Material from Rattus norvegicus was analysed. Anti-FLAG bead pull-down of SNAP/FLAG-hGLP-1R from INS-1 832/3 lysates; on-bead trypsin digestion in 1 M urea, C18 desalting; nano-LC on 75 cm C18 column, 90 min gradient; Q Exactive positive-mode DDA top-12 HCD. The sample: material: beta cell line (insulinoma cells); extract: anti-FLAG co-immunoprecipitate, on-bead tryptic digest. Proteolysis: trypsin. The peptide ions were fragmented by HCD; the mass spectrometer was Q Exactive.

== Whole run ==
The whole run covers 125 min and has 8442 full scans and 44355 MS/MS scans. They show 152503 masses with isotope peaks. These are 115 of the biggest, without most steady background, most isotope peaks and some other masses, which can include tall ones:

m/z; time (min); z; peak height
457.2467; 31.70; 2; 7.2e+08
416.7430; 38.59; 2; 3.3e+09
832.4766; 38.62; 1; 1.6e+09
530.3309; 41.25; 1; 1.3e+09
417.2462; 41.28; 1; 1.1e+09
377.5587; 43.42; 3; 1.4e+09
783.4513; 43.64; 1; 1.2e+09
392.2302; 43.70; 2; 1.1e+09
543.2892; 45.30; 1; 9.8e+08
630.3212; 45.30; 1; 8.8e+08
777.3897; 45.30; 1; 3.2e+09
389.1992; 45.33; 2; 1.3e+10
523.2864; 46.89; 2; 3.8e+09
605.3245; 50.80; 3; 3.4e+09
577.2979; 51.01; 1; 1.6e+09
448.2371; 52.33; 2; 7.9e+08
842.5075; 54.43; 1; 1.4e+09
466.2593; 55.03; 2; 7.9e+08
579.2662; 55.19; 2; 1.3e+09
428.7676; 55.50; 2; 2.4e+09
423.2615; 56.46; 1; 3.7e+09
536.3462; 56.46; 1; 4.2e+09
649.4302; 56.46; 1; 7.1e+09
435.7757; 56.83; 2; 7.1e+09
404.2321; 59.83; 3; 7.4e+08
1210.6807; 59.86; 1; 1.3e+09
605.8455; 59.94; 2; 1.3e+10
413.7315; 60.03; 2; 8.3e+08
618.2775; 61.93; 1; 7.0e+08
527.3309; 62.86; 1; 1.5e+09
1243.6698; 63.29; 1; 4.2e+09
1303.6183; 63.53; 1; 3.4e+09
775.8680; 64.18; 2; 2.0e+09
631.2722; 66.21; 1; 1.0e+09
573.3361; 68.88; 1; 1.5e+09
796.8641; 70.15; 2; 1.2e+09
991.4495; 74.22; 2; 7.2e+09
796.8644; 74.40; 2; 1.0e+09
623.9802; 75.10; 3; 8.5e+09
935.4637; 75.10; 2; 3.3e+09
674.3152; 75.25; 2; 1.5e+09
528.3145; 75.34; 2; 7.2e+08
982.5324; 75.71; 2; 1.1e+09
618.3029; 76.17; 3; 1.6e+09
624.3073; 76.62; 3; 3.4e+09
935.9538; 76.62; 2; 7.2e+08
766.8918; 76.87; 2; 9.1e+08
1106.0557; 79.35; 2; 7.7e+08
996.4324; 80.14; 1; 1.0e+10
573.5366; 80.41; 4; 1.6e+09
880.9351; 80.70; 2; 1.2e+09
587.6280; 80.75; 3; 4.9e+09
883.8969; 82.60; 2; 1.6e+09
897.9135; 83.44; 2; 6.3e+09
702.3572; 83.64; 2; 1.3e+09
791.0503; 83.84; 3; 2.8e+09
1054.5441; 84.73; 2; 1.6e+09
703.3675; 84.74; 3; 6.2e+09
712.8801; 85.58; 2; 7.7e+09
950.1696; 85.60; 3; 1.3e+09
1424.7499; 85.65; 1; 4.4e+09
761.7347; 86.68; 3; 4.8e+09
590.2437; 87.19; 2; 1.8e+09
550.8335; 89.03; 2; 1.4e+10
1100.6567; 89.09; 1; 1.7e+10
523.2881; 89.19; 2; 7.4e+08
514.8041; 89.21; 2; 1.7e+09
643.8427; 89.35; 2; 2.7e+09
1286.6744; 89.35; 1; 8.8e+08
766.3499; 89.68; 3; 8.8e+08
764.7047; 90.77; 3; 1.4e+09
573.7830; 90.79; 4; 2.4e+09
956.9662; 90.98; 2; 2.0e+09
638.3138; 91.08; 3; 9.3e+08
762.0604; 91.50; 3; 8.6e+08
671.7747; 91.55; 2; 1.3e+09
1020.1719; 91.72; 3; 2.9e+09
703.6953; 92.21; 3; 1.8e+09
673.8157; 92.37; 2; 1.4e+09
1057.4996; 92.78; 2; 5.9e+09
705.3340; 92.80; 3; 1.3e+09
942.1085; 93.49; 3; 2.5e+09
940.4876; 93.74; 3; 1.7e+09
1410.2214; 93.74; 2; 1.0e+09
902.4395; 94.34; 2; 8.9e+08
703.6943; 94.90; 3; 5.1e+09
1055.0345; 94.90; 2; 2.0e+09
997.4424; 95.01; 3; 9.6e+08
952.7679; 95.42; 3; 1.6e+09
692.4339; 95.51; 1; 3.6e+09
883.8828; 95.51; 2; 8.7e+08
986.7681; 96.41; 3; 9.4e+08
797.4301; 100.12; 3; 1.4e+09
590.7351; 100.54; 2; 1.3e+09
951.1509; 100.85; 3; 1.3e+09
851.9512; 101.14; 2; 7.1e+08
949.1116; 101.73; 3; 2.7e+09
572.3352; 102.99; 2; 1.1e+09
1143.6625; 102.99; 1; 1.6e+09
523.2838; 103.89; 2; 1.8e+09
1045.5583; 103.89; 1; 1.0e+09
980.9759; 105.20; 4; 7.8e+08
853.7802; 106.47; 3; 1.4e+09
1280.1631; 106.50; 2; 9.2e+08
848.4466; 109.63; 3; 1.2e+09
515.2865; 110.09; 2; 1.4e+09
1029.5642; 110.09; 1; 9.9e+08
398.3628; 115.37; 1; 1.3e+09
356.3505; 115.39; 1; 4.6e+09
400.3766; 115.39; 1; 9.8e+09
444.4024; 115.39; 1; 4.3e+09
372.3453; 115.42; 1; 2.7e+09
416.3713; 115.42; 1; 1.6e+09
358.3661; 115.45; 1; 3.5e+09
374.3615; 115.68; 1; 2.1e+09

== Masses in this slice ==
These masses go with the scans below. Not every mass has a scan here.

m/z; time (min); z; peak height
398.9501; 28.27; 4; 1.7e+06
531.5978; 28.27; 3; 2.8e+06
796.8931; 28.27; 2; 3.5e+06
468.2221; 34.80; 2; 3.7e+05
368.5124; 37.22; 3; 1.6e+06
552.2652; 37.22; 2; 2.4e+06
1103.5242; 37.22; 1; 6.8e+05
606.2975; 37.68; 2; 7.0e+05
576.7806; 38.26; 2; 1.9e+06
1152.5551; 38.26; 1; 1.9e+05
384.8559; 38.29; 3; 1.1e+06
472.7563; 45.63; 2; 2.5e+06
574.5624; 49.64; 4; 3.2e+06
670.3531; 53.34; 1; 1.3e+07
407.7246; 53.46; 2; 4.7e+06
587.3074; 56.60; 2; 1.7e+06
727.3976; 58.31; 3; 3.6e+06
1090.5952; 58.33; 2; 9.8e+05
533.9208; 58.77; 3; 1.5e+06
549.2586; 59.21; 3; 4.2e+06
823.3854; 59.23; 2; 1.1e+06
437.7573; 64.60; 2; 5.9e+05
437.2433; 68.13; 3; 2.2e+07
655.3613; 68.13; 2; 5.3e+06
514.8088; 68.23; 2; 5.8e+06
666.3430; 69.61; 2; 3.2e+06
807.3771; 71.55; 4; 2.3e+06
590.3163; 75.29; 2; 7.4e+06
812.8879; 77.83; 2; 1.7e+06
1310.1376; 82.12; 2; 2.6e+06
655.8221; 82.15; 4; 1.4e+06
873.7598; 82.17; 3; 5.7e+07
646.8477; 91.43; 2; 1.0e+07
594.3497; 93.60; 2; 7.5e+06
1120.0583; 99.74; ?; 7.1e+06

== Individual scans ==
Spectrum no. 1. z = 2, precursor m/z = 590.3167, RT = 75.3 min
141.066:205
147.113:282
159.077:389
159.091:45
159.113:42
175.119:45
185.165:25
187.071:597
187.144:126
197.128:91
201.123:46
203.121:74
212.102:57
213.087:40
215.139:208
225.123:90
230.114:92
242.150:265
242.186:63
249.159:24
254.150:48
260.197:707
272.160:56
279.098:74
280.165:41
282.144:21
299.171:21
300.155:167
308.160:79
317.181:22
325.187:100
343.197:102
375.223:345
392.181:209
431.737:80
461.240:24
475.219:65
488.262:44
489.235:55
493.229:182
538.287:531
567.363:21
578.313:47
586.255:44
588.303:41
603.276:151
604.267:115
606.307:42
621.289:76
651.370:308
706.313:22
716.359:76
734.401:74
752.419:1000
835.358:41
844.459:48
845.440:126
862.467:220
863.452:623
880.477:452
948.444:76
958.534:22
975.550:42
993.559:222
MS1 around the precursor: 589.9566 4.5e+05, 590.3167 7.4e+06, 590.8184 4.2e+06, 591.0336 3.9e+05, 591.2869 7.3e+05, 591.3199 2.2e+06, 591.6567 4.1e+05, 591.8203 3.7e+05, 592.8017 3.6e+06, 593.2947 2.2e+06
Peak labels: 147.113 [y1+] | 159.077 [a2+] | 187.071 [b2+] | 187.144 [int(TL-CO)] | 197.128 [int(TL-H2O)] | 212.102 [int(QT-H2O)] | 215.139 [int(TL)] | 230.114 [int(QT)] | 242.150 [int(IQ)] | 242.186 [y2-H2O+] | 260.197 [y2+] | 272.160 [a3+] | 279.098 [int(YD)] | 282.144 [b3-H2O+] | 300.155 [b3+] | 317.181 [y5-H2O++] | 325.187 [int(IQT-H2O)] | 343.197 [int(IQT)] | 375.223 [y3+] | 392.181 [int(LYD)] | 431.737 [y7-H2O++] | 493.229 [int(TLYD)] | 538.287 [y4+] | 651.370 [y5+] | 734.401 [y6-H2O+] | 752.419 [y6+] | 862.467 [y7-H2O+] | 863.452 [y7-NH3+] | 880.477 [y7+] | 975.550 [y8-H2O+] | 993.559 [y8+]
Best hit: GEIQTLYDLK - 0.99

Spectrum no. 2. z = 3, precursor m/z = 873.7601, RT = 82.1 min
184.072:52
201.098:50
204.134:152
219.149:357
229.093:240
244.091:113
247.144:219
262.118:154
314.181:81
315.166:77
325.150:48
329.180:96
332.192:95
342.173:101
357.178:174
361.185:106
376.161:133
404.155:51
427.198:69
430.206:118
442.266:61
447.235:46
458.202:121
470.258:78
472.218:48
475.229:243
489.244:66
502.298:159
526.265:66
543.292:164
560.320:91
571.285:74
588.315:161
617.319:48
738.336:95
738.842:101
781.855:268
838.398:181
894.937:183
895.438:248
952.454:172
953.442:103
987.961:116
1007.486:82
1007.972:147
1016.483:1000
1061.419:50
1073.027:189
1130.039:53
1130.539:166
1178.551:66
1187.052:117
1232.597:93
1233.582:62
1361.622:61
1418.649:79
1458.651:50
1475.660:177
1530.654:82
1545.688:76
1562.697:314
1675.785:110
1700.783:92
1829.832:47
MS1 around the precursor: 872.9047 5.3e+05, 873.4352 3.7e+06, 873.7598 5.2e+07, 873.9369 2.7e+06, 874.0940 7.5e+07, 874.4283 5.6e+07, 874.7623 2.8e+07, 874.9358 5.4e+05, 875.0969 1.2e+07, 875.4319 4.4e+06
Peak labels: 201.098 [int(NN-CO)] | 204.134 [y2+] | 219.149 [a2+] | 229.093 [int(NN)] | 244.091 [int(EN)] | 247.144 [b2+] | 262.118 [int(FN)] | 314.181 [y3-H2O+] | 315.166 [y3-NH3+] | 332.192 [y3+] | 357.178 [int(IGAD)] | 361.185 [b3+] | 376.161 [int(FNN)] | 447.235 [a4+] | 458.202 [b4-NH3+] | 475.229 [b4+] | 489.244 [int(FNNI)] | 502.298 [y5+] | 560.320 [a5+] | 571.285 [b5-NH3+] | 588.315 [b5+] | 617.319 [y6+] | 738.336 [y14++] | 738.842 [y14++ iso1] | 781.855 [y15++] | 838.398 [y16++] | 894.937 [y17++] | 895.438 [y17++ iso1] | 952.454 [y18++] | 987.961 [y19++] | 1007.486 [y20-H2O++] | 1007.972 [y20-NH3++] | 1016.483 [y20++] | 1073.027 [y21++] | 1130.039 [y22++] | 1178.551 [y23-NH3++] | 1187.052 [y23++] | 1232.597 [y11+] | 1361.622 [y12+] | 1418.649 [y13+] | 1458.651 [y14-NH3+] | 1475.660 [y14+] | 1545.688 [y15-NH3+] | 1562.697 [y15+] | 1675.785 [y16+] | 1700.783 [b17-NH3+]
Best hit: VFNNIGADLLSGGESENREDGLQGK - 0.99

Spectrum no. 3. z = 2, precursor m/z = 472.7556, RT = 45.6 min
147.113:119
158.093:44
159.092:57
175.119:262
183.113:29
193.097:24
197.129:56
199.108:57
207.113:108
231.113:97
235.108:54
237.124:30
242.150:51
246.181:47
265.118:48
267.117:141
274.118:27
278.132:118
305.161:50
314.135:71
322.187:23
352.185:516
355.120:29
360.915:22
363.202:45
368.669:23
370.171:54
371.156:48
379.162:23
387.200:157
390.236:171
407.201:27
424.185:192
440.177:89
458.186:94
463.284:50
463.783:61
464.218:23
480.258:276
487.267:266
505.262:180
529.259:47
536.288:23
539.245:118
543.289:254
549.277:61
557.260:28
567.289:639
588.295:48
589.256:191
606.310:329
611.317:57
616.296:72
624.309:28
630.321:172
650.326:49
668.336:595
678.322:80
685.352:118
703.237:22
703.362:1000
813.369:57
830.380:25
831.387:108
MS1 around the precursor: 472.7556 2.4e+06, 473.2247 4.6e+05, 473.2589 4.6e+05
Peak labels: 147.113 [y1+] | 242.150 [b3+] | 246.181 [y2+] | 314.135 [int(PTD)] | 352.185 [y7++] | 371.156 [int(PTDG)] | 390.236 [y4+] | 458.186 [int(PTDGS)] | 505.262 [y5+] | 557.260 [int(PTDGSV)] | 588.295 [y6-H2O+] | 606.310 [y6+] | 685.352 [y7-H2O+] | 703.362 [y7+]
Best hit: GALPTDGSVK - 0.99

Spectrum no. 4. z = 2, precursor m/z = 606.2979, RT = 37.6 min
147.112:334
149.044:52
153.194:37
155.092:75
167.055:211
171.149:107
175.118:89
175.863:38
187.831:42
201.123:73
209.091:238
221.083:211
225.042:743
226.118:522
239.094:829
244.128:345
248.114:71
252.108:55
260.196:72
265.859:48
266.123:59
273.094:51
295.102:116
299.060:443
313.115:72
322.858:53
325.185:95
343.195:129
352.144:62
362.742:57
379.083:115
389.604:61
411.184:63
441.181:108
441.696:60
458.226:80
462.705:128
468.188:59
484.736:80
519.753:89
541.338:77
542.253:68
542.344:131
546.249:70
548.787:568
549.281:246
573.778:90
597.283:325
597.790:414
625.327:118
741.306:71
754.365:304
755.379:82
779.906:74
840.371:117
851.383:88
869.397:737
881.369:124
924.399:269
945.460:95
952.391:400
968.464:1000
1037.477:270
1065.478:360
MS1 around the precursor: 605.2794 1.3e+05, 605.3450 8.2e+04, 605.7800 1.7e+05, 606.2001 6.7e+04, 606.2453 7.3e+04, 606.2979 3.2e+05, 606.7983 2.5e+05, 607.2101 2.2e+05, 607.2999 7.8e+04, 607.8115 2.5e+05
Peak labels: 147.112 [y1+] | 226.118 [b2-H2O+] | 244.128 [b2+] | 260.196 [y2+] | 325.185 [b3-H2O+] | 343.195 [b3+] | 441.181 [b8++] | 458.226 [b4+] | 468.188 [b9-NH3++] | 484.736 [y9++] | 548.787 [y10++] | 597.283 [prec-H2O++] | 597.790 [prec-NH3++] | 754.365 [y7+] | 851.383 [y8-H2O+] | 869.397 [y8+] | 881.369 [b8+] | 924.399 [a9+] | 952.391 [b9+] | 968.464 [y9+] | 1037.477 [a10+] | 1065.478 [b10+]
Best hit: DKVDETGNALK and a sodium ion in place of a proton (+21.982 Da), position not fixed by the fragments - 0.90

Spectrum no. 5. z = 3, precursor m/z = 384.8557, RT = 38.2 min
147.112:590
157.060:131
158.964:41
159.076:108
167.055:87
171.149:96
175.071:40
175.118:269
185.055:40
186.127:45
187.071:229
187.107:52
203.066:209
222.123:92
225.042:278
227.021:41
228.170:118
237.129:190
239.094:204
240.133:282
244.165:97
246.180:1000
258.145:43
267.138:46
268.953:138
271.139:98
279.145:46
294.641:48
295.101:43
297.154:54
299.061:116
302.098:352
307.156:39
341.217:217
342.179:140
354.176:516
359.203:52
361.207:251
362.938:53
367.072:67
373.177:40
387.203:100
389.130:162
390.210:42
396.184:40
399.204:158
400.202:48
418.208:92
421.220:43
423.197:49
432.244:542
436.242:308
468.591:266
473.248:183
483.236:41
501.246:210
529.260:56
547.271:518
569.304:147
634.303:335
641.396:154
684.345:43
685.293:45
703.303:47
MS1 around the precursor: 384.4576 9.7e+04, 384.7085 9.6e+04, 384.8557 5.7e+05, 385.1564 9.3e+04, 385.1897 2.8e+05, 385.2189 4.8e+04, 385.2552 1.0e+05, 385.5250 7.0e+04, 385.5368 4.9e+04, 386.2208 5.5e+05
Peak labels: 147.112 [y1+] | 159.076 [int(DA-CO)] | 175.071 [int(SD-CO)] | 185.055 [int(SD-H2O)] | 187.071 [int(DA)] | 203.066 [int(SD)] | 228.170 [y2-H2O+] | 240.133 [b2-H2O+] | 246.180 [y2+] | 258.145 [b2+] | 294.641 [b6-H2O++] | 297.154 [b3-H2O+] | 302.098 [int(DAD)] | 354.176 [b4-H2O+] | 361.207 [y3+] | 389.130 [int(SDAD)] | 390.210 [int(KGGF)] | 432.244 [y4+] | 501.246 [b5-H2O+] | 529.260 [y5-H2O+] | 547.271 [y5+] | 634.303 [y6+] | 703.303 [b7-H2O+]
Best hit: EKGGFSDADVK - 0.99

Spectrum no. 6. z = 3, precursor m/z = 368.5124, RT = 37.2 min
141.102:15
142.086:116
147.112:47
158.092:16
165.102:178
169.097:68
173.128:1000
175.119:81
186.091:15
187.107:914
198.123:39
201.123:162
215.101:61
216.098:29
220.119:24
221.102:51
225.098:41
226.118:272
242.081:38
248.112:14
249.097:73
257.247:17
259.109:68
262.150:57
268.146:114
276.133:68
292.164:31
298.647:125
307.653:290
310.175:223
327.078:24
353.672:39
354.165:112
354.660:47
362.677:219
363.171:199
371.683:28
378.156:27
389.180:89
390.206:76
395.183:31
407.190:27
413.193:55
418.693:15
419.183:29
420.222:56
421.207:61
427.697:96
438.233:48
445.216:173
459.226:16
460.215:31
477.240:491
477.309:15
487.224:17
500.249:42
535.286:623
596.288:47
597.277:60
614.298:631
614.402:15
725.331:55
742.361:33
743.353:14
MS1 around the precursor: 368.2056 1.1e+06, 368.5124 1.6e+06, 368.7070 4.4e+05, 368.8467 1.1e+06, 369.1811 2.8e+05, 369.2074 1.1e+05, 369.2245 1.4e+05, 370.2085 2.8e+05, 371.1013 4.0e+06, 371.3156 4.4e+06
Peak labels: 158.092 [y1-NH3+] | 175.119 [y1+] | 187.107 [a2+] | 215.101 [b2+] | 216.098 [int(SQ)] | 225.098 [int(HS)] | 262.150 [y2+] | 276.133 [int(FQ)] | 298.647 [y5-H2O++] | 307.653 [y5++] | 362.677 [y6-H2O++] | 363.171 [y6-NH3++] | 371.683 [y6++] | 390.206 [y3+] | 413.193 [int(FQH)] | 445.216 [y7++] | 459.226 [y4-H2O+] | 460.215 [y4-NH3+] | 477.240 [y4+] | 596.288 [y5-H2O+] | 597.277 [y5-NH3+] | 614.298 [y5+] | 725.331 [y6-NH3+] | 742.361 [y6+]
Best hit: DVFQHSQSR - 0.99

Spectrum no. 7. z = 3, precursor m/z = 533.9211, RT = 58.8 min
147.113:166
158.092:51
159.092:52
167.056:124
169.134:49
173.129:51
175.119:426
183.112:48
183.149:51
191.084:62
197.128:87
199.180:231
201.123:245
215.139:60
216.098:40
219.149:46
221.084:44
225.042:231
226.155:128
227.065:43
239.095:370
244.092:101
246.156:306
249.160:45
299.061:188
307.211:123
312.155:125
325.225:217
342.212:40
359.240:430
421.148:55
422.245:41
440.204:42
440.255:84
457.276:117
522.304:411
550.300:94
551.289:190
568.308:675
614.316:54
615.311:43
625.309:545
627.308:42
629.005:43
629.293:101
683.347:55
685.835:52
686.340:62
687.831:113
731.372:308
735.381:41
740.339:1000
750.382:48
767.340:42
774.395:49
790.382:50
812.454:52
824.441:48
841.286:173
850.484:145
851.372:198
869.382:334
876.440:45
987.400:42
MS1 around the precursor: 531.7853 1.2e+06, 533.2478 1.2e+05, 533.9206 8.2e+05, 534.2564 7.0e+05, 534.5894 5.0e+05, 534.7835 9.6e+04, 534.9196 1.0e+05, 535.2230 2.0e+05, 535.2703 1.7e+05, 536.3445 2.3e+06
Peak labels: 158.092 [y1-NH3+] | 169.134 [int(PV-CO)] | 175.119 [y1+] | 197.128 [int(PV)] | 216.098 [int(DQ-CO)] | 226.155 [b2+] | 244.092 [int(DQ)] | 246.156 [y2+] | 307.211 [b3-H2O+] | 312.155 [int(PVD)] | 325.225 [b3+] | 342.212 [y3-NH3+] | 359.240 [y3+] | 440.255 [b4+] | 522.304 [y4+] | 550.300 [b5-H2O+] | 568.308 [b5+] | 625.309 [y5+] | 731.372 [b6+] | 740.339 [y6+] | 851.372 [y7-H2O+] | 869.382 [y7+]
Best hit: KPVDQYEDCYLAR - 0.99

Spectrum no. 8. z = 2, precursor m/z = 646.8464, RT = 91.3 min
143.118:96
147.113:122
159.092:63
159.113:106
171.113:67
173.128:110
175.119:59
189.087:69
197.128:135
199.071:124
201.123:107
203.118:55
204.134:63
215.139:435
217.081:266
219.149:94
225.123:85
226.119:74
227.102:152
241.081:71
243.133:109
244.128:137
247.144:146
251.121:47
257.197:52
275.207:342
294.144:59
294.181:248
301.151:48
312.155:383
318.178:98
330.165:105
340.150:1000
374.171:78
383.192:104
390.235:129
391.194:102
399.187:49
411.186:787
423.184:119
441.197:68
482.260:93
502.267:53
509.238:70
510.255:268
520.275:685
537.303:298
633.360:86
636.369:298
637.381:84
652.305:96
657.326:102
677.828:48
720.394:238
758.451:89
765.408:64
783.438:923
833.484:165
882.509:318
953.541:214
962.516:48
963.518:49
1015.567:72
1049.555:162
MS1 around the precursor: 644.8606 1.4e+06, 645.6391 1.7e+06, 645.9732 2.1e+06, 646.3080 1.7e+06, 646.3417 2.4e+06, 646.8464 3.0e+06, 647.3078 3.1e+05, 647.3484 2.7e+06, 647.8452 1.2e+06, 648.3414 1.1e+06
Peak labels: 143.118 [int(VA-CO)] | 147.113 [y1+] | 171.113 [int(VA)] | 219.149 [int(VF-CO)] | 241.081 [b2+] | 244.128 [int(DK)] | 247.144 [int(VF)] | 257.197 [y2-H2O+] | 275.207 [y2+] | 312.155 [a3+] | 318.178 [int(AVF)] | 340.150 [b3+] | 383.192 [a4+] | 390.235 [y3+] | 391.194 [int(FDK)] | 411.186 [b4+] | 482.260 [a5+] | 509.238 [int(FVFD)] | 510.255 [b5+] | 520.275 [y4-NH3+] | 537.303 [y4+] | 636.369 [y5+] | 657.326 [b6+] | 783.438 [y6+] | 882.509 [y7+] | 953.541 [y8+]
Best hit: [-17.0265]-QEVAVFVFDKK - 0.99

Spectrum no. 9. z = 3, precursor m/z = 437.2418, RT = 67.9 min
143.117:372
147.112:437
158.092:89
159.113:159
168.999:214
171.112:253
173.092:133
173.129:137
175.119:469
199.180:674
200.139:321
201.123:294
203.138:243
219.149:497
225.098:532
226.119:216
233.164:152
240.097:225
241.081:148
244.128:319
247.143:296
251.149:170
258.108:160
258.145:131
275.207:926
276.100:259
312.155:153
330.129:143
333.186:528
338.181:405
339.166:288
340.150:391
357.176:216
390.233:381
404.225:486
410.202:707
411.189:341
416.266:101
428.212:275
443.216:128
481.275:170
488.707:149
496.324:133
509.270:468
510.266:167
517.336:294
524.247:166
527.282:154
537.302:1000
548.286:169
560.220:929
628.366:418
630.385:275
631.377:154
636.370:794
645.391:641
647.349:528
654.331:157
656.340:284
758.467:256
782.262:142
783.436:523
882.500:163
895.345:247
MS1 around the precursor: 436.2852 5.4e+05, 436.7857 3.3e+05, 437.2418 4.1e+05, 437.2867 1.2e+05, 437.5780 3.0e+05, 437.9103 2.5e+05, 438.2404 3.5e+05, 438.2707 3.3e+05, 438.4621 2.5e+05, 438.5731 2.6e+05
Against scan 8, this peptide measures about 17.03 Da heavier. Recurring here: scan 8's y1+, y2+, y3+, y4+, y5+, y6+ and y7+. Shifted by that mass: that scan's b2+ to 258.108, b3+ to 357.176, b4+ to 428.212, b5+ to 527.282.
Peak labels: 147.112 [y1+] | 240.097 [b2-H2O+] | 241.081 [b2-NH3+] | 258.108 [b2+] | 275.207 [y2+] | 339.166 [b3-H2O+] | 340.150 [b3-NH3+] | 357.176 [b3+] | 390.233 [y3+] | 410.202 [b4-H2O+] | 411.189 [b4-NH3+] | 428.212 [b4+] | 509.270 [b5-H2O+] | 527.282 [b5+] | 537.302 [y4+] | 636.370 [y5+] | 656.340 [b6-H2O+] | 783.436 [y6+] | 882.500 [y7+]
Best hit: QEVAVFVFDKK - 0.99

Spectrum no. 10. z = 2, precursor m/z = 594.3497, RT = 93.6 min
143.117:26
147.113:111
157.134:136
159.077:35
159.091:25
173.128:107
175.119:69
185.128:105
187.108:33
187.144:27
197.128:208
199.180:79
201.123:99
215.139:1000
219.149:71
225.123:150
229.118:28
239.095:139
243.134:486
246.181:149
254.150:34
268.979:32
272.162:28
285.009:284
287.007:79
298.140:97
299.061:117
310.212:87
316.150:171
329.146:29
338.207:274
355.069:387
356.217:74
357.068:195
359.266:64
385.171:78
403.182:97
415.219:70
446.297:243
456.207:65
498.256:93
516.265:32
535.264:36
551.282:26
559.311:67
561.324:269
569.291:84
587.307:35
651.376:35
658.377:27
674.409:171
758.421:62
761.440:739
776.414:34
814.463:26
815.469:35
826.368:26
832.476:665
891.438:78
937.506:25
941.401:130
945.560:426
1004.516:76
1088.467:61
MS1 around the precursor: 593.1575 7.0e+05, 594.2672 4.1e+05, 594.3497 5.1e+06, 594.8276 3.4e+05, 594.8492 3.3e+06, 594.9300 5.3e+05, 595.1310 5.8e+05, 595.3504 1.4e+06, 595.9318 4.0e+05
Peak labels: 147.113 [y1+] | 157.134 [int(LA-CO)] | 159.077 [int(AS)] | 173.128 [int(SI-CO)] | 185.128 [int(LA)] | 201.123 [int(SI)] | 215.139 [a2+] | 225.123 [b2-H2O+] | 229.118 [int(ID)] | 243.134 [b2+] | 246.181 [y2+] | 272.162 [y5-H2O++] | 298.140 [int(SID-H2O)] | 316.150 [int(SID)] | 338.207 [b3-H2O+] | 356.217 [b3+] | 359.266 [y3+] | 403.182 [int(SIDS)] | 415.219 [int(DSLV)] | 446.297 [y4+] | 561.324 [y5+] | 674.409 [y6+] | 761.440 [y7+] | 814.463 [y8-H2O+] | 832.476 [y8+] | 945.560 [y9+]
Best hit: ELLASIDSLVK - 0.99

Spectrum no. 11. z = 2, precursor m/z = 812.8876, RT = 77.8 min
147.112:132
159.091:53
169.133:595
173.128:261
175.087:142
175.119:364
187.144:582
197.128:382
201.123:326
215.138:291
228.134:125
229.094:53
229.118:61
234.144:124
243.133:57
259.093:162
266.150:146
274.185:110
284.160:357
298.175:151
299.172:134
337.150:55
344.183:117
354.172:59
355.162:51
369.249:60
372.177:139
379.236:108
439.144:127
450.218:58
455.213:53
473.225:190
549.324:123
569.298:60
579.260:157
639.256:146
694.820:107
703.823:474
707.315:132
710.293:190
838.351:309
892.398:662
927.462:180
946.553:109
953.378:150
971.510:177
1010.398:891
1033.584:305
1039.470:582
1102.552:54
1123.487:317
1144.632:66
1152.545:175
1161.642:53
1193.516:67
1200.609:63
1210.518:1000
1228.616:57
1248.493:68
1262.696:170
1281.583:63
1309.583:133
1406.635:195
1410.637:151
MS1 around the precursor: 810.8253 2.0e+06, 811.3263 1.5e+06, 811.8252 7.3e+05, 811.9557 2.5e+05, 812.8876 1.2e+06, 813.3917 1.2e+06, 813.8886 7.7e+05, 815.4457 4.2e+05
Peak labels: 147.112 [y1+] | 187.144 [a2+] | 197.128 [b2-H2O+] | 215.138 [b2+] | 234.144 [y2+] | 344.183 [b3+] | 372.177 [int(IEE)] | 450.218 [y4+] | 455.213 [b4-H2O+] | 473.225 [b4+] | 579.260 [y5+] | 707.315 [y6+] | 892.398 [y8+] | 1039.470 [y9+] | 1152.545 [y10+] | 1281.583 [y11+] | 1410.637 [y12+]
Best hit: TIEELFGQQEDTSK - 0.99

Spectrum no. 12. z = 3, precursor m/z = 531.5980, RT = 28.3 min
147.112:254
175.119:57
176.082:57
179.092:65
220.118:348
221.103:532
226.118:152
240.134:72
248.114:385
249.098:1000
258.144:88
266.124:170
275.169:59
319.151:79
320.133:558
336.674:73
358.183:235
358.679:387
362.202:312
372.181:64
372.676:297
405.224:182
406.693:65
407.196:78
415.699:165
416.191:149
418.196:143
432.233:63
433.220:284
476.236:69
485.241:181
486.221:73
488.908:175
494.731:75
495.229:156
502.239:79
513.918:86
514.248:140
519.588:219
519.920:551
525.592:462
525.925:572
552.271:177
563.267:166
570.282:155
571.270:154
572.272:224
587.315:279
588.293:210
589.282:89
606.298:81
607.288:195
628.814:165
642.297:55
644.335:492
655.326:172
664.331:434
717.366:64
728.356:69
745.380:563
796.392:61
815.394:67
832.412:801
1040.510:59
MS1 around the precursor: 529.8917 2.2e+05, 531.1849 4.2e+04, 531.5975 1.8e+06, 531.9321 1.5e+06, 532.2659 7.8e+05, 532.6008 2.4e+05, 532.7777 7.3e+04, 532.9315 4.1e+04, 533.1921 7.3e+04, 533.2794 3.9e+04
Peak labels: 147.112 [y1+] | 226.118 [int(PQ)] | 248.114 [b2-H2O+] | 249.098 [b2-NH3+] | 258.144 [y2-NH3+] | 266.124 [b2+] | 275.169 [y2+] | 319.151 [b3-H2O+] | 320.133 [b3-NH3+] | 362.202 [y3+] | 372.181 [b7-H2O++] | 372.676 [b7-NH3++] | 415.699 [b8-H2O++] | 416.191 [b8-NH3++] | 432.233 [b4-H2O+] | 433.220 [b4-NH3+] | 476.236 [y9-H2O++] | 485.241 [y9++] | 488.908 [y14+++] | 494.731 [b10-H2O++] | 495.229 [b10-NH3++] | 525.592 [prec-H2O+++] | 525.925 [prec-NH3+++] | 563.267 [y11-H2O++] | 570.282 [y5-NH3+] | 572.272 [y11++] | 587.315 [y5+] | 606.298 [b6-H2O+] | 607.288 [b6-NH3+] | 628.814 [y12++] | 644.335 [y6+] | 655.326 [y13-H2O++] | 664.331 [y13++] | 728.356 [y7-NH3+] | 745.380 [y7+] | 815.394 [y8-NH3+] | 832.412 [y8+]
Best hit: QHALSSHSTGPQSQK - 0.99

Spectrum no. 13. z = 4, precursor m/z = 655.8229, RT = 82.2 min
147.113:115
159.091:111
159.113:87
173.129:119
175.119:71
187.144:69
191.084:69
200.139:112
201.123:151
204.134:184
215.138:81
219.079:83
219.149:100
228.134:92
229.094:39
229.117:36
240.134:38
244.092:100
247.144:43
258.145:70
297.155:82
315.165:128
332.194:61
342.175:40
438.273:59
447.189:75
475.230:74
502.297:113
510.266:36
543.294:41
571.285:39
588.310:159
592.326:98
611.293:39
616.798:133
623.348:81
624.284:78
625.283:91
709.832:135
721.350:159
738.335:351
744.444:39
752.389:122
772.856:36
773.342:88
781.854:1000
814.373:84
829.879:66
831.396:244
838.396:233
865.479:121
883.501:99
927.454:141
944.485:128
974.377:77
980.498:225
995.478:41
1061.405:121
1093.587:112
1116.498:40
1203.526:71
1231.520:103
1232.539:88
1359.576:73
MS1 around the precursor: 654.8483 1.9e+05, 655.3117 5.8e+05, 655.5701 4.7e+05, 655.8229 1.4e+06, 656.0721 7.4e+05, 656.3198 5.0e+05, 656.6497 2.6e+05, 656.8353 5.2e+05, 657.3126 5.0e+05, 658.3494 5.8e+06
Peak labels: 147.113 [y1+] | 173.129 [int(LS-CO)] | 200.139 [int(NI-CO)] | 201.123 [int(LS)] | 204.134 [y2+] | 219.149 [a2+] | 228.134 [int(NI)] | 229.094 [int(NN)] | 229.117 [int(DL)] | 240.134 [int(LSG-H2O)] | 244.092 [int(EN)] | 247.144 [b2+] | 258.145 [int(LSG)] | 315.165 [y3-NH3+] | 332.194 [y3+] | 342.175 [int(NNI)] | 475.230 [b4+] | 502.297 [y5+] | 571.285 [b5-NH3+] | 588.310 [b5+] | 616.798 [y11++] | 709.832 [y13++] | 738.335 [y14++] | 772.856 [y15-H2O++] | 773.342 [y15-NH3++] | 781.854 [y15++] | 814.373 [b8-NH3+] | 829.879 [y16-NH3++] | 831.396 [b8+] | 838.396 [y16++] | 927.454 [b9-NH3+] | 944.485 [b9+]
Best hit: VFNNIGADLLSGGESENREDGLQGK picked at isotope +1 - 0.99

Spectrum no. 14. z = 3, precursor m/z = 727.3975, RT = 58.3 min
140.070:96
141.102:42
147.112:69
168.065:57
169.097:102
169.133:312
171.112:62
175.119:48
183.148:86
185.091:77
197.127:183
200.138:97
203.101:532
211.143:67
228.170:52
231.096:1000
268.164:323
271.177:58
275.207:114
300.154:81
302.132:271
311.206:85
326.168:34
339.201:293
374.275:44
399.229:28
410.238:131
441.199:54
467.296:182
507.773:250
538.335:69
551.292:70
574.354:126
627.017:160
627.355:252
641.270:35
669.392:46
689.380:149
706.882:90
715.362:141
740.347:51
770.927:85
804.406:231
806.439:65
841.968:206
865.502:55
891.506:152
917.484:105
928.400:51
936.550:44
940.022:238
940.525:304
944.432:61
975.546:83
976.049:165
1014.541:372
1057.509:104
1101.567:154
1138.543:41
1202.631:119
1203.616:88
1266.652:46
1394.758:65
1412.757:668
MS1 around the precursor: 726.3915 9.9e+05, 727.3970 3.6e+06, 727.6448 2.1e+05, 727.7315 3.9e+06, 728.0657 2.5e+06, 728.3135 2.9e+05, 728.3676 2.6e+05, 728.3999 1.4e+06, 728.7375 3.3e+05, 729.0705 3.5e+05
Peak labels: 141.102 [int(AP-CO)] | 147.112 [y1+] | 169.097 [int(AP)] | 169.133 [int(PV-CO)] | 171.112 [int(VA)] | 183.148 [int(PL-CO)] | 185.091 [int(SP)] | 197.127 [int(PV)] | 200.138 [int(AK)] | 203.101 [a2+] | 211.143 [int(PL)] | 228.170 [int(VK)] | 231.096 [b2+] | 268.164 [int(APV)] | 271.177 [int(AAK)] | 275.207 [y2+] | 300.154 [int(AEV)] | 302.132 [b3+] | 326.168 [int(PLD)] | 339.201 [int(APVA)] | 374.275 [y3+] | 441.199 [int(PLDD)] | 467.296 [int(PVAAK)] | 507.773 [y9++] | 551.292 [y10++] | 574.354 [y5+] | 627.017 [y18+++] | 627.355 [y18+++ iso1] | 641.270 [int(PLDDAE)] | 689.380 [y6+] | 706.882 [y13++] | 770.927 [y14++] | 804.406 [y7+] | 806.439 [y15++] | 841.968 [y16++] | 891.506 [y17++] | 917.484 [y8+] | 940.022 [y18++] | 940.525 [y18++ iso1] | 975.546 [y19++] | 976.049 [y19++ iso1] | 1014.541 [y9+] | 1101.567 [y10+] | 1202.631 [y11+] | 1394.758 [y13-H2O+] | 1412.757 [y13+]
Best hit: TEAPVAAKPLTSPLDDAEVKK - 0.99

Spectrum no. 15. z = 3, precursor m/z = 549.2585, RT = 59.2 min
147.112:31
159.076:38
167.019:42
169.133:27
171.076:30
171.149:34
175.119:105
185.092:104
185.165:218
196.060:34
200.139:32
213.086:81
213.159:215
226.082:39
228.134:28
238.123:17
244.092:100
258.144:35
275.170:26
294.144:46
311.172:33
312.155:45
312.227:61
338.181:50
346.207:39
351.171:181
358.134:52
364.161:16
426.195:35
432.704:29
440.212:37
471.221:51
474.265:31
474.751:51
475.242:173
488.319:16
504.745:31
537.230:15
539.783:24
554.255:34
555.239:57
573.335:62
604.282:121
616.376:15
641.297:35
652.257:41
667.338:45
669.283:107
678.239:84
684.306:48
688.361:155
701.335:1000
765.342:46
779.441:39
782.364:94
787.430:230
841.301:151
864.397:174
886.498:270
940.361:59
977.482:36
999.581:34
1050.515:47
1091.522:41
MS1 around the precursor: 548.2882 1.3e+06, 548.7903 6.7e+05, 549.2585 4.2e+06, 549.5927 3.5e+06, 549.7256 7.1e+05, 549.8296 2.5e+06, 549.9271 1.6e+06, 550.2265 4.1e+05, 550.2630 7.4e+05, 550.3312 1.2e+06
Peak labels: 175.119 [y1+] | 185.092 [a2+] | 200.139 [int(NL-CO)] | 213.086 [b2+] | 226.082 [int(NE-H2O)] | 228.134 [int(NL)] | 238.123 [y3++] | 244.092 [int(NE)] | 294.144 [b3-H2O+] | 311.172 [int(PVN)] | 312.155 [b3+] | 338.181 [y2+] | 351.171 [y5++] | 358.134 [int(NEN)] | 364.161 [int(PEH)] | 426.195 [b4+] | 432.704 [y6++] | 440.212 [int(PVNE)] | 471.221 [int(NENL)] | 475.242 [y3+] | 537.230 [b5-H2O+] | 554.255 [int(PVNEN)] | 555.239 [b5+] | 604.282 [y4+] | 652.257 [b6-NH3+] | 667.338 [int(PVNENL)] | 669.283 [b6+] | 684.306 [y5-NH3+] | 701.335 [y5+] | 765.342 [b7-NH3+] | 782.364 [b7+] | 864.397 [y6+] | 977.482 [y7+] | 1091.522 [y8+]
Best hit: DPVNENLYPEHYR - 0.99
Looks chimeric with: VLVVDVQAQK [z=2] - 147.112 [y1+] | 213.159 [b2+] | 275.170 [y2+] | 312.227 [b3+] | 346.207 [y3+] | 474.265 [y4+] | 573.335 [y5+] | 688.361 [y6+] | 787.430 [y7+] | 886.498 [y8+] | 999.581 [y9+]

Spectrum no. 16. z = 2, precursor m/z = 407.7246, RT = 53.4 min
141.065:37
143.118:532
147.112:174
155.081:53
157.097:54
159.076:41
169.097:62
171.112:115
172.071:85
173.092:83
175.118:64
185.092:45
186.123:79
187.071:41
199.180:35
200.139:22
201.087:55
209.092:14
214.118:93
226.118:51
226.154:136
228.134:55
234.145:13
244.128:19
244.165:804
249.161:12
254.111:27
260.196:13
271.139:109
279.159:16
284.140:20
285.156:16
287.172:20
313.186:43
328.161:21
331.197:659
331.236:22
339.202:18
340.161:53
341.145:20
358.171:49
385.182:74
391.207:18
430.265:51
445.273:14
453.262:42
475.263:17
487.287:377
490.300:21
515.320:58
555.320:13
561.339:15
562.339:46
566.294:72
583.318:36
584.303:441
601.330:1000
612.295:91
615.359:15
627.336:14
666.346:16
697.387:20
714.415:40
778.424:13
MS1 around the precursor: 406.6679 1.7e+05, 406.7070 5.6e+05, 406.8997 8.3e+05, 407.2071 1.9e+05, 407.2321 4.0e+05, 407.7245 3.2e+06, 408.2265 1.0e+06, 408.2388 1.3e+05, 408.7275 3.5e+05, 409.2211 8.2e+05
Peak labels: 147.112 [y1+] | 186.123 [a2+] | 214.118 [b2+] | 271.139 [int(VNG)] | 328.161 [b3+] | 358.171 [int(VNGS)] | 385.182 [b4+] | 430.265 [y4+] | 487.287 [y5+] | 583.318 [y6-H2O+] | 584.303 [y6-NH3+] | 601.330 [y6+]
Best hit: NVNGSPVK - 0.75 or NVNGSVPK - 0.10

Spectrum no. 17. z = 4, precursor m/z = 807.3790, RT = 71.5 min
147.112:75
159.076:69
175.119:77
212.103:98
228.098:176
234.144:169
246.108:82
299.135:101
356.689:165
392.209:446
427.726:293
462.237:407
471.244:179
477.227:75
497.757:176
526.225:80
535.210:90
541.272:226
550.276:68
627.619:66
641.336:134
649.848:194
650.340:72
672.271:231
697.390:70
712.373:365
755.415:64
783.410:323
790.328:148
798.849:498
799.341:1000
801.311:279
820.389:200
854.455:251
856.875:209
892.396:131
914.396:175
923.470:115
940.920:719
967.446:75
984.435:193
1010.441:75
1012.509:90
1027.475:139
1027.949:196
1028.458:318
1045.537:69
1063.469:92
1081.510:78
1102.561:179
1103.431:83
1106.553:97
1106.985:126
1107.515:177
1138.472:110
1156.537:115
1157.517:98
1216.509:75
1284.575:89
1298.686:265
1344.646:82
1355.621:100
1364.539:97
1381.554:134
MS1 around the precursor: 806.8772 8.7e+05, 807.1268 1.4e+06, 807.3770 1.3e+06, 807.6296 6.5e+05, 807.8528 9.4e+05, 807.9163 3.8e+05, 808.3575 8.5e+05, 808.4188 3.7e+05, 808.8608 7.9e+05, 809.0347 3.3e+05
Peak labels: 175.119 [y1+] | 356.689 [b8++] | 392.209 [b9++] | 427.726 [b10++] | 462.237 [b11-H2O++] | 471.244 [b11++] | 497.757 [b12-H2O++] | 541.272 [b13-H2O++] | 550.276 [b13++] | 641.336 [b7+] | 712.373 [b8+] | 755.415 [a9+] | 783.410 [b9+] | 854.455 [b10+] | 923.470 [b11-H2O+] | 1012.509 [b12+] | 1284.575 [y28-H2O++] | 1344.646 [b16+]
Best hit: RPAASSAAAASASASSPAGGGGEAQELLEHCGVCR - 0.90
Looks chimeric with: GSTAPVGGGSFPNITPR [z=2] - 246.108 [b3+] | 1045.537 [y10+] | 1102.561 [y11+] | 1298.686 [y13+]

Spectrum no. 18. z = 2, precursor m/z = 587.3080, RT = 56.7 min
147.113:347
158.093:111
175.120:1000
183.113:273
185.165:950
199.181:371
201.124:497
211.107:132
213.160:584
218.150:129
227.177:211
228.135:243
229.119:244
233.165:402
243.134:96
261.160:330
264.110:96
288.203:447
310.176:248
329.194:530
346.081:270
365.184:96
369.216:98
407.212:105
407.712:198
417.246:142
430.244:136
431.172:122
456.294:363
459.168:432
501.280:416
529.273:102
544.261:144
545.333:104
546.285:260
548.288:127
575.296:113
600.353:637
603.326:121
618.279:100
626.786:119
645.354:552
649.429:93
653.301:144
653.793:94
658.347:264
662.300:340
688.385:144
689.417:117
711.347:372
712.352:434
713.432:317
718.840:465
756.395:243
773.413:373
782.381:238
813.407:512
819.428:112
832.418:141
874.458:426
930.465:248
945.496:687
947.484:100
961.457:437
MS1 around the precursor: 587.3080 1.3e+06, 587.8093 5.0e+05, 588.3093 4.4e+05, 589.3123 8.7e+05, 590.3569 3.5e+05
Peak labels: 158.093 [y1-NH3+] | 175.120 [y1+] | 201.124 [a2+] | 211.107 [b2-H2O+] | 229.119 [b2+] | 288.203 [y2+] | 417.246 [y3+] | 546.285 [y4+] | 645.354 [y5+] | 756.395 [y6-NH3+] | 773.413 [y6+] | 874.458 [y7+] | 945.496 [y8+]
Best hit: EVATQVEELR - 0.99

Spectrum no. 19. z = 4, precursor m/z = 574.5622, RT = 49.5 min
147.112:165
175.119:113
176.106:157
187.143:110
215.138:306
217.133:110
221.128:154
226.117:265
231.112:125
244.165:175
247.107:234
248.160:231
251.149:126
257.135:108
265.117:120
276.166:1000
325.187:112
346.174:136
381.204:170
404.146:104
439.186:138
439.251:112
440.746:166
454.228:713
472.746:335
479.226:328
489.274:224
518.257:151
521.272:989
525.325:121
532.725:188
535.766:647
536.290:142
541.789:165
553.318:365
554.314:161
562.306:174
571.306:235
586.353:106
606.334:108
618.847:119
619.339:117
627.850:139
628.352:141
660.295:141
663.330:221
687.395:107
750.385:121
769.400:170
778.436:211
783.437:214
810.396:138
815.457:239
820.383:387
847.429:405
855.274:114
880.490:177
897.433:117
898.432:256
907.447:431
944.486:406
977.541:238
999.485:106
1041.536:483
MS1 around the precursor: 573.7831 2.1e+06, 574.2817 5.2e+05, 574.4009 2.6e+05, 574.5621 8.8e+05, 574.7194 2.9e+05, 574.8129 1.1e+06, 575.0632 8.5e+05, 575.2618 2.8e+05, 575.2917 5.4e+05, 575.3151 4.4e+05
Peak labels: 147.112 [y1+] | 257.135 [b2+] | 325.187 [int(PQV)] | 381.204 [b10+++] | 439.251 [b8++] | 440.746 [y8-CH4SO++] | 472.746 [y8++] | 489.274 [y9-CH4SO++] | 521.272 [y9++] | 525.325 [a5+] | 536.290 [b5-NH3+] | 553.318 [b5+] | 562.306 [b10-H2O++] | 571.306 [b10++] | 618.847 [b11-H2O++] | 619.339 [b11-NH3++] | 627.850 [b11++] | 628.352 [b11++ iso1] | 750.385 [y6+] | 778.436 [b7+] | 783.437 [y7-CH4SO+] | 847.429 [y7+] | 880.490 [y8-CH4SO+] | 944.486 [y8+] | 977.541 [y9-CH4SO+] | 1041.536 [y9+]
Best hit: [+43.0058]-GRPKAPQVYTIPPPKEQM[+15.9949]AK - 0.80

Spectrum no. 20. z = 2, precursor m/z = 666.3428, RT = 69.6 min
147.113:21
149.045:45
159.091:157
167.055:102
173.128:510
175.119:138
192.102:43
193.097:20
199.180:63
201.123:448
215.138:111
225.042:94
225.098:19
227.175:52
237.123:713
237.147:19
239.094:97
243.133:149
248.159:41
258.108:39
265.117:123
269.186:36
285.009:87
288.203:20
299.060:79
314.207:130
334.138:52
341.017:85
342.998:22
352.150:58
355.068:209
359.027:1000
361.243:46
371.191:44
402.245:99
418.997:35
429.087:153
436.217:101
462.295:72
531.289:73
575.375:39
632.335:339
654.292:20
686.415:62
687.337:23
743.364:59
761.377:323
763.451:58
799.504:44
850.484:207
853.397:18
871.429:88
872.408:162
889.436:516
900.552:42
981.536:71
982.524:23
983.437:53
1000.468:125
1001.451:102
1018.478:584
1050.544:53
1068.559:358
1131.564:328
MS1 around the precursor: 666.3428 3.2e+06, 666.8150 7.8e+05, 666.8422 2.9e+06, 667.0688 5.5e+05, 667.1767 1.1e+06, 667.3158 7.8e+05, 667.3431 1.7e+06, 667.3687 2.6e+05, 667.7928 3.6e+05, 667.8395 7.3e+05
Peak labels: 173.128 [a2+] | 175.119 [y1+] | 199.180 [int(LL-CO)] | 201.123 [b2+] | 215.138 [int(LE-CO)] | 227.175 [int(LL)] | 243.133 [int(LE)] | 258.108 [int(EQ)] | 288.203 [y2+] | 314.207 [b3+] | 371.191 [int(LEQ)] | 402.245 [y3+] | 436.217 [y7-H2O++] | 531.289 [y4+] | 632.335 [y5+] | 743.364 [y6-H2O+] | 761.377 [y6+] | 871.429 [y7-H2O+] | 872.408 [y7-NH3+] | 889.436 [y7+] | 1000.468 [y8-H2O+] | 1001.451 [y8-NH3+] | 1018.478 [y8+] | 1131.564 [y9+]
Best hit: SLLEQETENLR - 0.99

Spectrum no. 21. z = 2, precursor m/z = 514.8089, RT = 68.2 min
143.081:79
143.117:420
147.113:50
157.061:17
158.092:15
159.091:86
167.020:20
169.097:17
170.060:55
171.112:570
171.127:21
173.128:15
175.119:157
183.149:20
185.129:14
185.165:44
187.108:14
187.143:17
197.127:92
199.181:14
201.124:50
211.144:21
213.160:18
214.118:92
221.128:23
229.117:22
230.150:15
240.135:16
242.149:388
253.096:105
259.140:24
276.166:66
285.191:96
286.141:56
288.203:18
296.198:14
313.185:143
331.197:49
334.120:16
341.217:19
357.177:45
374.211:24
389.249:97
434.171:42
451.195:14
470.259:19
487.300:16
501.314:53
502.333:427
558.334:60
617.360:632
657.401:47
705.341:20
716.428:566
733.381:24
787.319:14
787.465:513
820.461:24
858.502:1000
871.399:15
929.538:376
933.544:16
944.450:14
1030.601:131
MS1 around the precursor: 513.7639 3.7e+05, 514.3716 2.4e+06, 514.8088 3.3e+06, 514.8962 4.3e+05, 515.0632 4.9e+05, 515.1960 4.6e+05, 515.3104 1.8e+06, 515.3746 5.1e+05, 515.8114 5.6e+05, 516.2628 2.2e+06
Peak labels: 143.081 [int(AA)] | 143.117 [a2+] | 158.092 [y1-NH3+] | 171.112 [b2+] | 175.119 [y1+] | 201.124 [int(DL-CO)] | 214.118 [int(AAA)] | 229.117 [int(DL)] | 242.149 [b3+] | 259.140 [y2-NH3+] | 276.166 [y2+] | 285.191 [a4+] | 286.141 [int(AVD)] | 313.185 [b4+] | 357.177 [int(AAVD)] | 389.249 [y3+] | 502.333 [y4+] | 617.360 [y5+] | 716.428 [y6+] | 787.465 [y7+] | 858.502 [y8+] | 929.538 [y9+]
Best hit: VAAAVDLITR - 0.99

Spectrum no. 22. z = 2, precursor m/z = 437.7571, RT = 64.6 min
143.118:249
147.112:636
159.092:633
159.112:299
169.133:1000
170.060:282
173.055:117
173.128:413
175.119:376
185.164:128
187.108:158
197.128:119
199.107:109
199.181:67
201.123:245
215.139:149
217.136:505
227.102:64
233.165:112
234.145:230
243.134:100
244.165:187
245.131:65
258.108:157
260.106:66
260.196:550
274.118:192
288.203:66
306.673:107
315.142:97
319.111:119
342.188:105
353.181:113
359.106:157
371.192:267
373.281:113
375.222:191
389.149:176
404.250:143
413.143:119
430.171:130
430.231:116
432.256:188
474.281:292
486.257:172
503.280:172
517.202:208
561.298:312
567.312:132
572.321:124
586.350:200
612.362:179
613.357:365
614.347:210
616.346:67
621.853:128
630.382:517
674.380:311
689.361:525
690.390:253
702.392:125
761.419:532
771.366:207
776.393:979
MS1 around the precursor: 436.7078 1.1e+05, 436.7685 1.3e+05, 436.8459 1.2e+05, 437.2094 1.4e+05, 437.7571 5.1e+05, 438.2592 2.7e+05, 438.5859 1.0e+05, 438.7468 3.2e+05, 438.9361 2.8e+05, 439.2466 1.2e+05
Peak labels: 147.112 [y1+] | 217.136 [a2+] | 245.131 [b2+] | 260.196 [y2+] | 353.181 [int(QEL-H2O)] | 371.192 [int(QEL)] | 373.281 [y3+] | 389.149 [int(MQE)] | 613.357 [y5-NH3+] | 630.382 [y5+] | 761.419 [y6+]
Best hit: LMQELLK - 0.90

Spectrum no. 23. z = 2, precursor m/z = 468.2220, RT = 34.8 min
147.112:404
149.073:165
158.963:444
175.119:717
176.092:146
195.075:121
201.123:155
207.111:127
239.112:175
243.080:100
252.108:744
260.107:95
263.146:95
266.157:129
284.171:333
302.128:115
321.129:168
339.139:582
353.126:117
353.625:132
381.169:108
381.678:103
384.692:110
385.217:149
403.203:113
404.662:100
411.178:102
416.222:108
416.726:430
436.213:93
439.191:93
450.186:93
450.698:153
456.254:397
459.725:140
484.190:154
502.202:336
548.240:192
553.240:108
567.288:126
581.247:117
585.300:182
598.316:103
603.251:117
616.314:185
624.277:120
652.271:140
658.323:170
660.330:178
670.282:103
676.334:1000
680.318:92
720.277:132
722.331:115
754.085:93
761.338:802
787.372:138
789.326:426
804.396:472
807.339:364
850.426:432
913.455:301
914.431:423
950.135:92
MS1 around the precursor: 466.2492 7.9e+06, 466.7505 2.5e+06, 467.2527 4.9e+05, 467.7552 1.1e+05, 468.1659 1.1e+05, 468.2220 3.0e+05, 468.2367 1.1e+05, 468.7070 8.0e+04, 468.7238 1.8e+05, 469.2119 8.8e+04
Peak labels: 147.112 [y1+] | 243.080 [b2-NH3+] | 260.107 [b2+] | 284.171 [y2+] | 624.277 [a6+] | 652.271 [b6+] | 658.323 [y6-H2O+] | 676.334 [y6+] | 761.338 [a7+] | 787.372 [y7-NH3+] | 789.326 [b7+] | 804.396 [y7+]
Best hit: MQGLEAHK with a sodium ion in place of a proton (+21.982 Da) (unlocalised) - 0.90

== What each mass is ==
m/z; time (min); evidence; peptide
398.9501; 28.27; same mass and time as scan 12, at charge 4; QHALSSHSTGPQSQK
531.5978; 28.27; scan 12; QHALSSHSTGPQSQK
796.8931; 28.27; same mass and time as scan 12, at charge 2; QHALSSHSTGPQSQK
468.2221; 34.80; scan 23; MQGLEAHK and a sodium ion in place of a proton (+21.982 Da), position not fixed by the fragments
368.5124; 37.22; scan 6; DVFQHSQSR
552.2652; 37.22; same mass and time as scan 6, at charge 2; DVFQHSQSR
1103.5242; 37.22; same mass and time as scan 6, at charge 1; DVFQHSQSR
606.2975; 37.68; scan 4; DKVDETGNALK with a sodium ion in place of a proton (+21.982 Da) (unlocalised)
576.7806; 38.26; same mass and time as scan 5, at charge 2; EKGGFSDADVK
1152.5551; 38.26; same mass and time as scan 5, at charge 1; EKGGFSDADVK
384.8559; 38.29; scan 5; EKGGFSDADVK
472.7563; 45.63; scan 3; GALPTDGSVK
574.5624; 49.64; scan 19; [+43.0058]-GRPKAPQVYTIPPPKEQM[+15.9949]AK (uncertain)
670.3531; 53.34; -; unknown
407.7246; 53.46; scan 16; NVNGSPVK (uncertain)
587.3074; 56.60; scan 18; EVATQVEELR
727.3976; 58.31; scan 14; TEAPVAAKPLTSPLDDAEVKK
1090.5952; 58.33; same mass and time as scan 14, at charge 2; TEAPVAAKPLTSPLDDAEVKK
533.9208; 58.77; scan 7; KPVDQYEDCYLAR
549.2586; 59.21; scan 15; DPVNENLYPEHYR
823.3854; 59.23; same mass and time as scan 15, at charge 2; DPVNENLYPEHYR
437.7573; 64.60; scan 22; LMQELLK
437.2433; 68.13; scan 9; QEVAVFVFDKK
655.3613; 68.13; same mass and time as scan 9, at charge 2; QEVAVFVFDKK
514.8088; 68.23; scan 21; VAAAVDLITR
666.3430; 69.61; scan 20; SLLEQETENLR
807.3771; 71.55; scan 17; RPAASSAAAASASASSPAGGGGEAQELLEHCGVCR
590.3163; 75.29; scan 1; GEIQTLYDLK
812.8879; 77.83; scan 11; TIEELFGQQEDTSK
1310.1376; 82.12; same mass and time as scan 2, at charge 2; VFNNIGADLLSGGESENREDGLQGK
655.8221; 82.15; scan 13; VFNNIGADLLSGGESENREDGLQGK picked at isotope +1
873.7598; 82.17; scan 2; VFNNIGADLLSGGESENREDGLQGK
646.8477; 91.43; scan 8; [-17.0265]-QEVAVFVFDKK
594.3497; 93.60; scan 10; ELLASIDSLVK
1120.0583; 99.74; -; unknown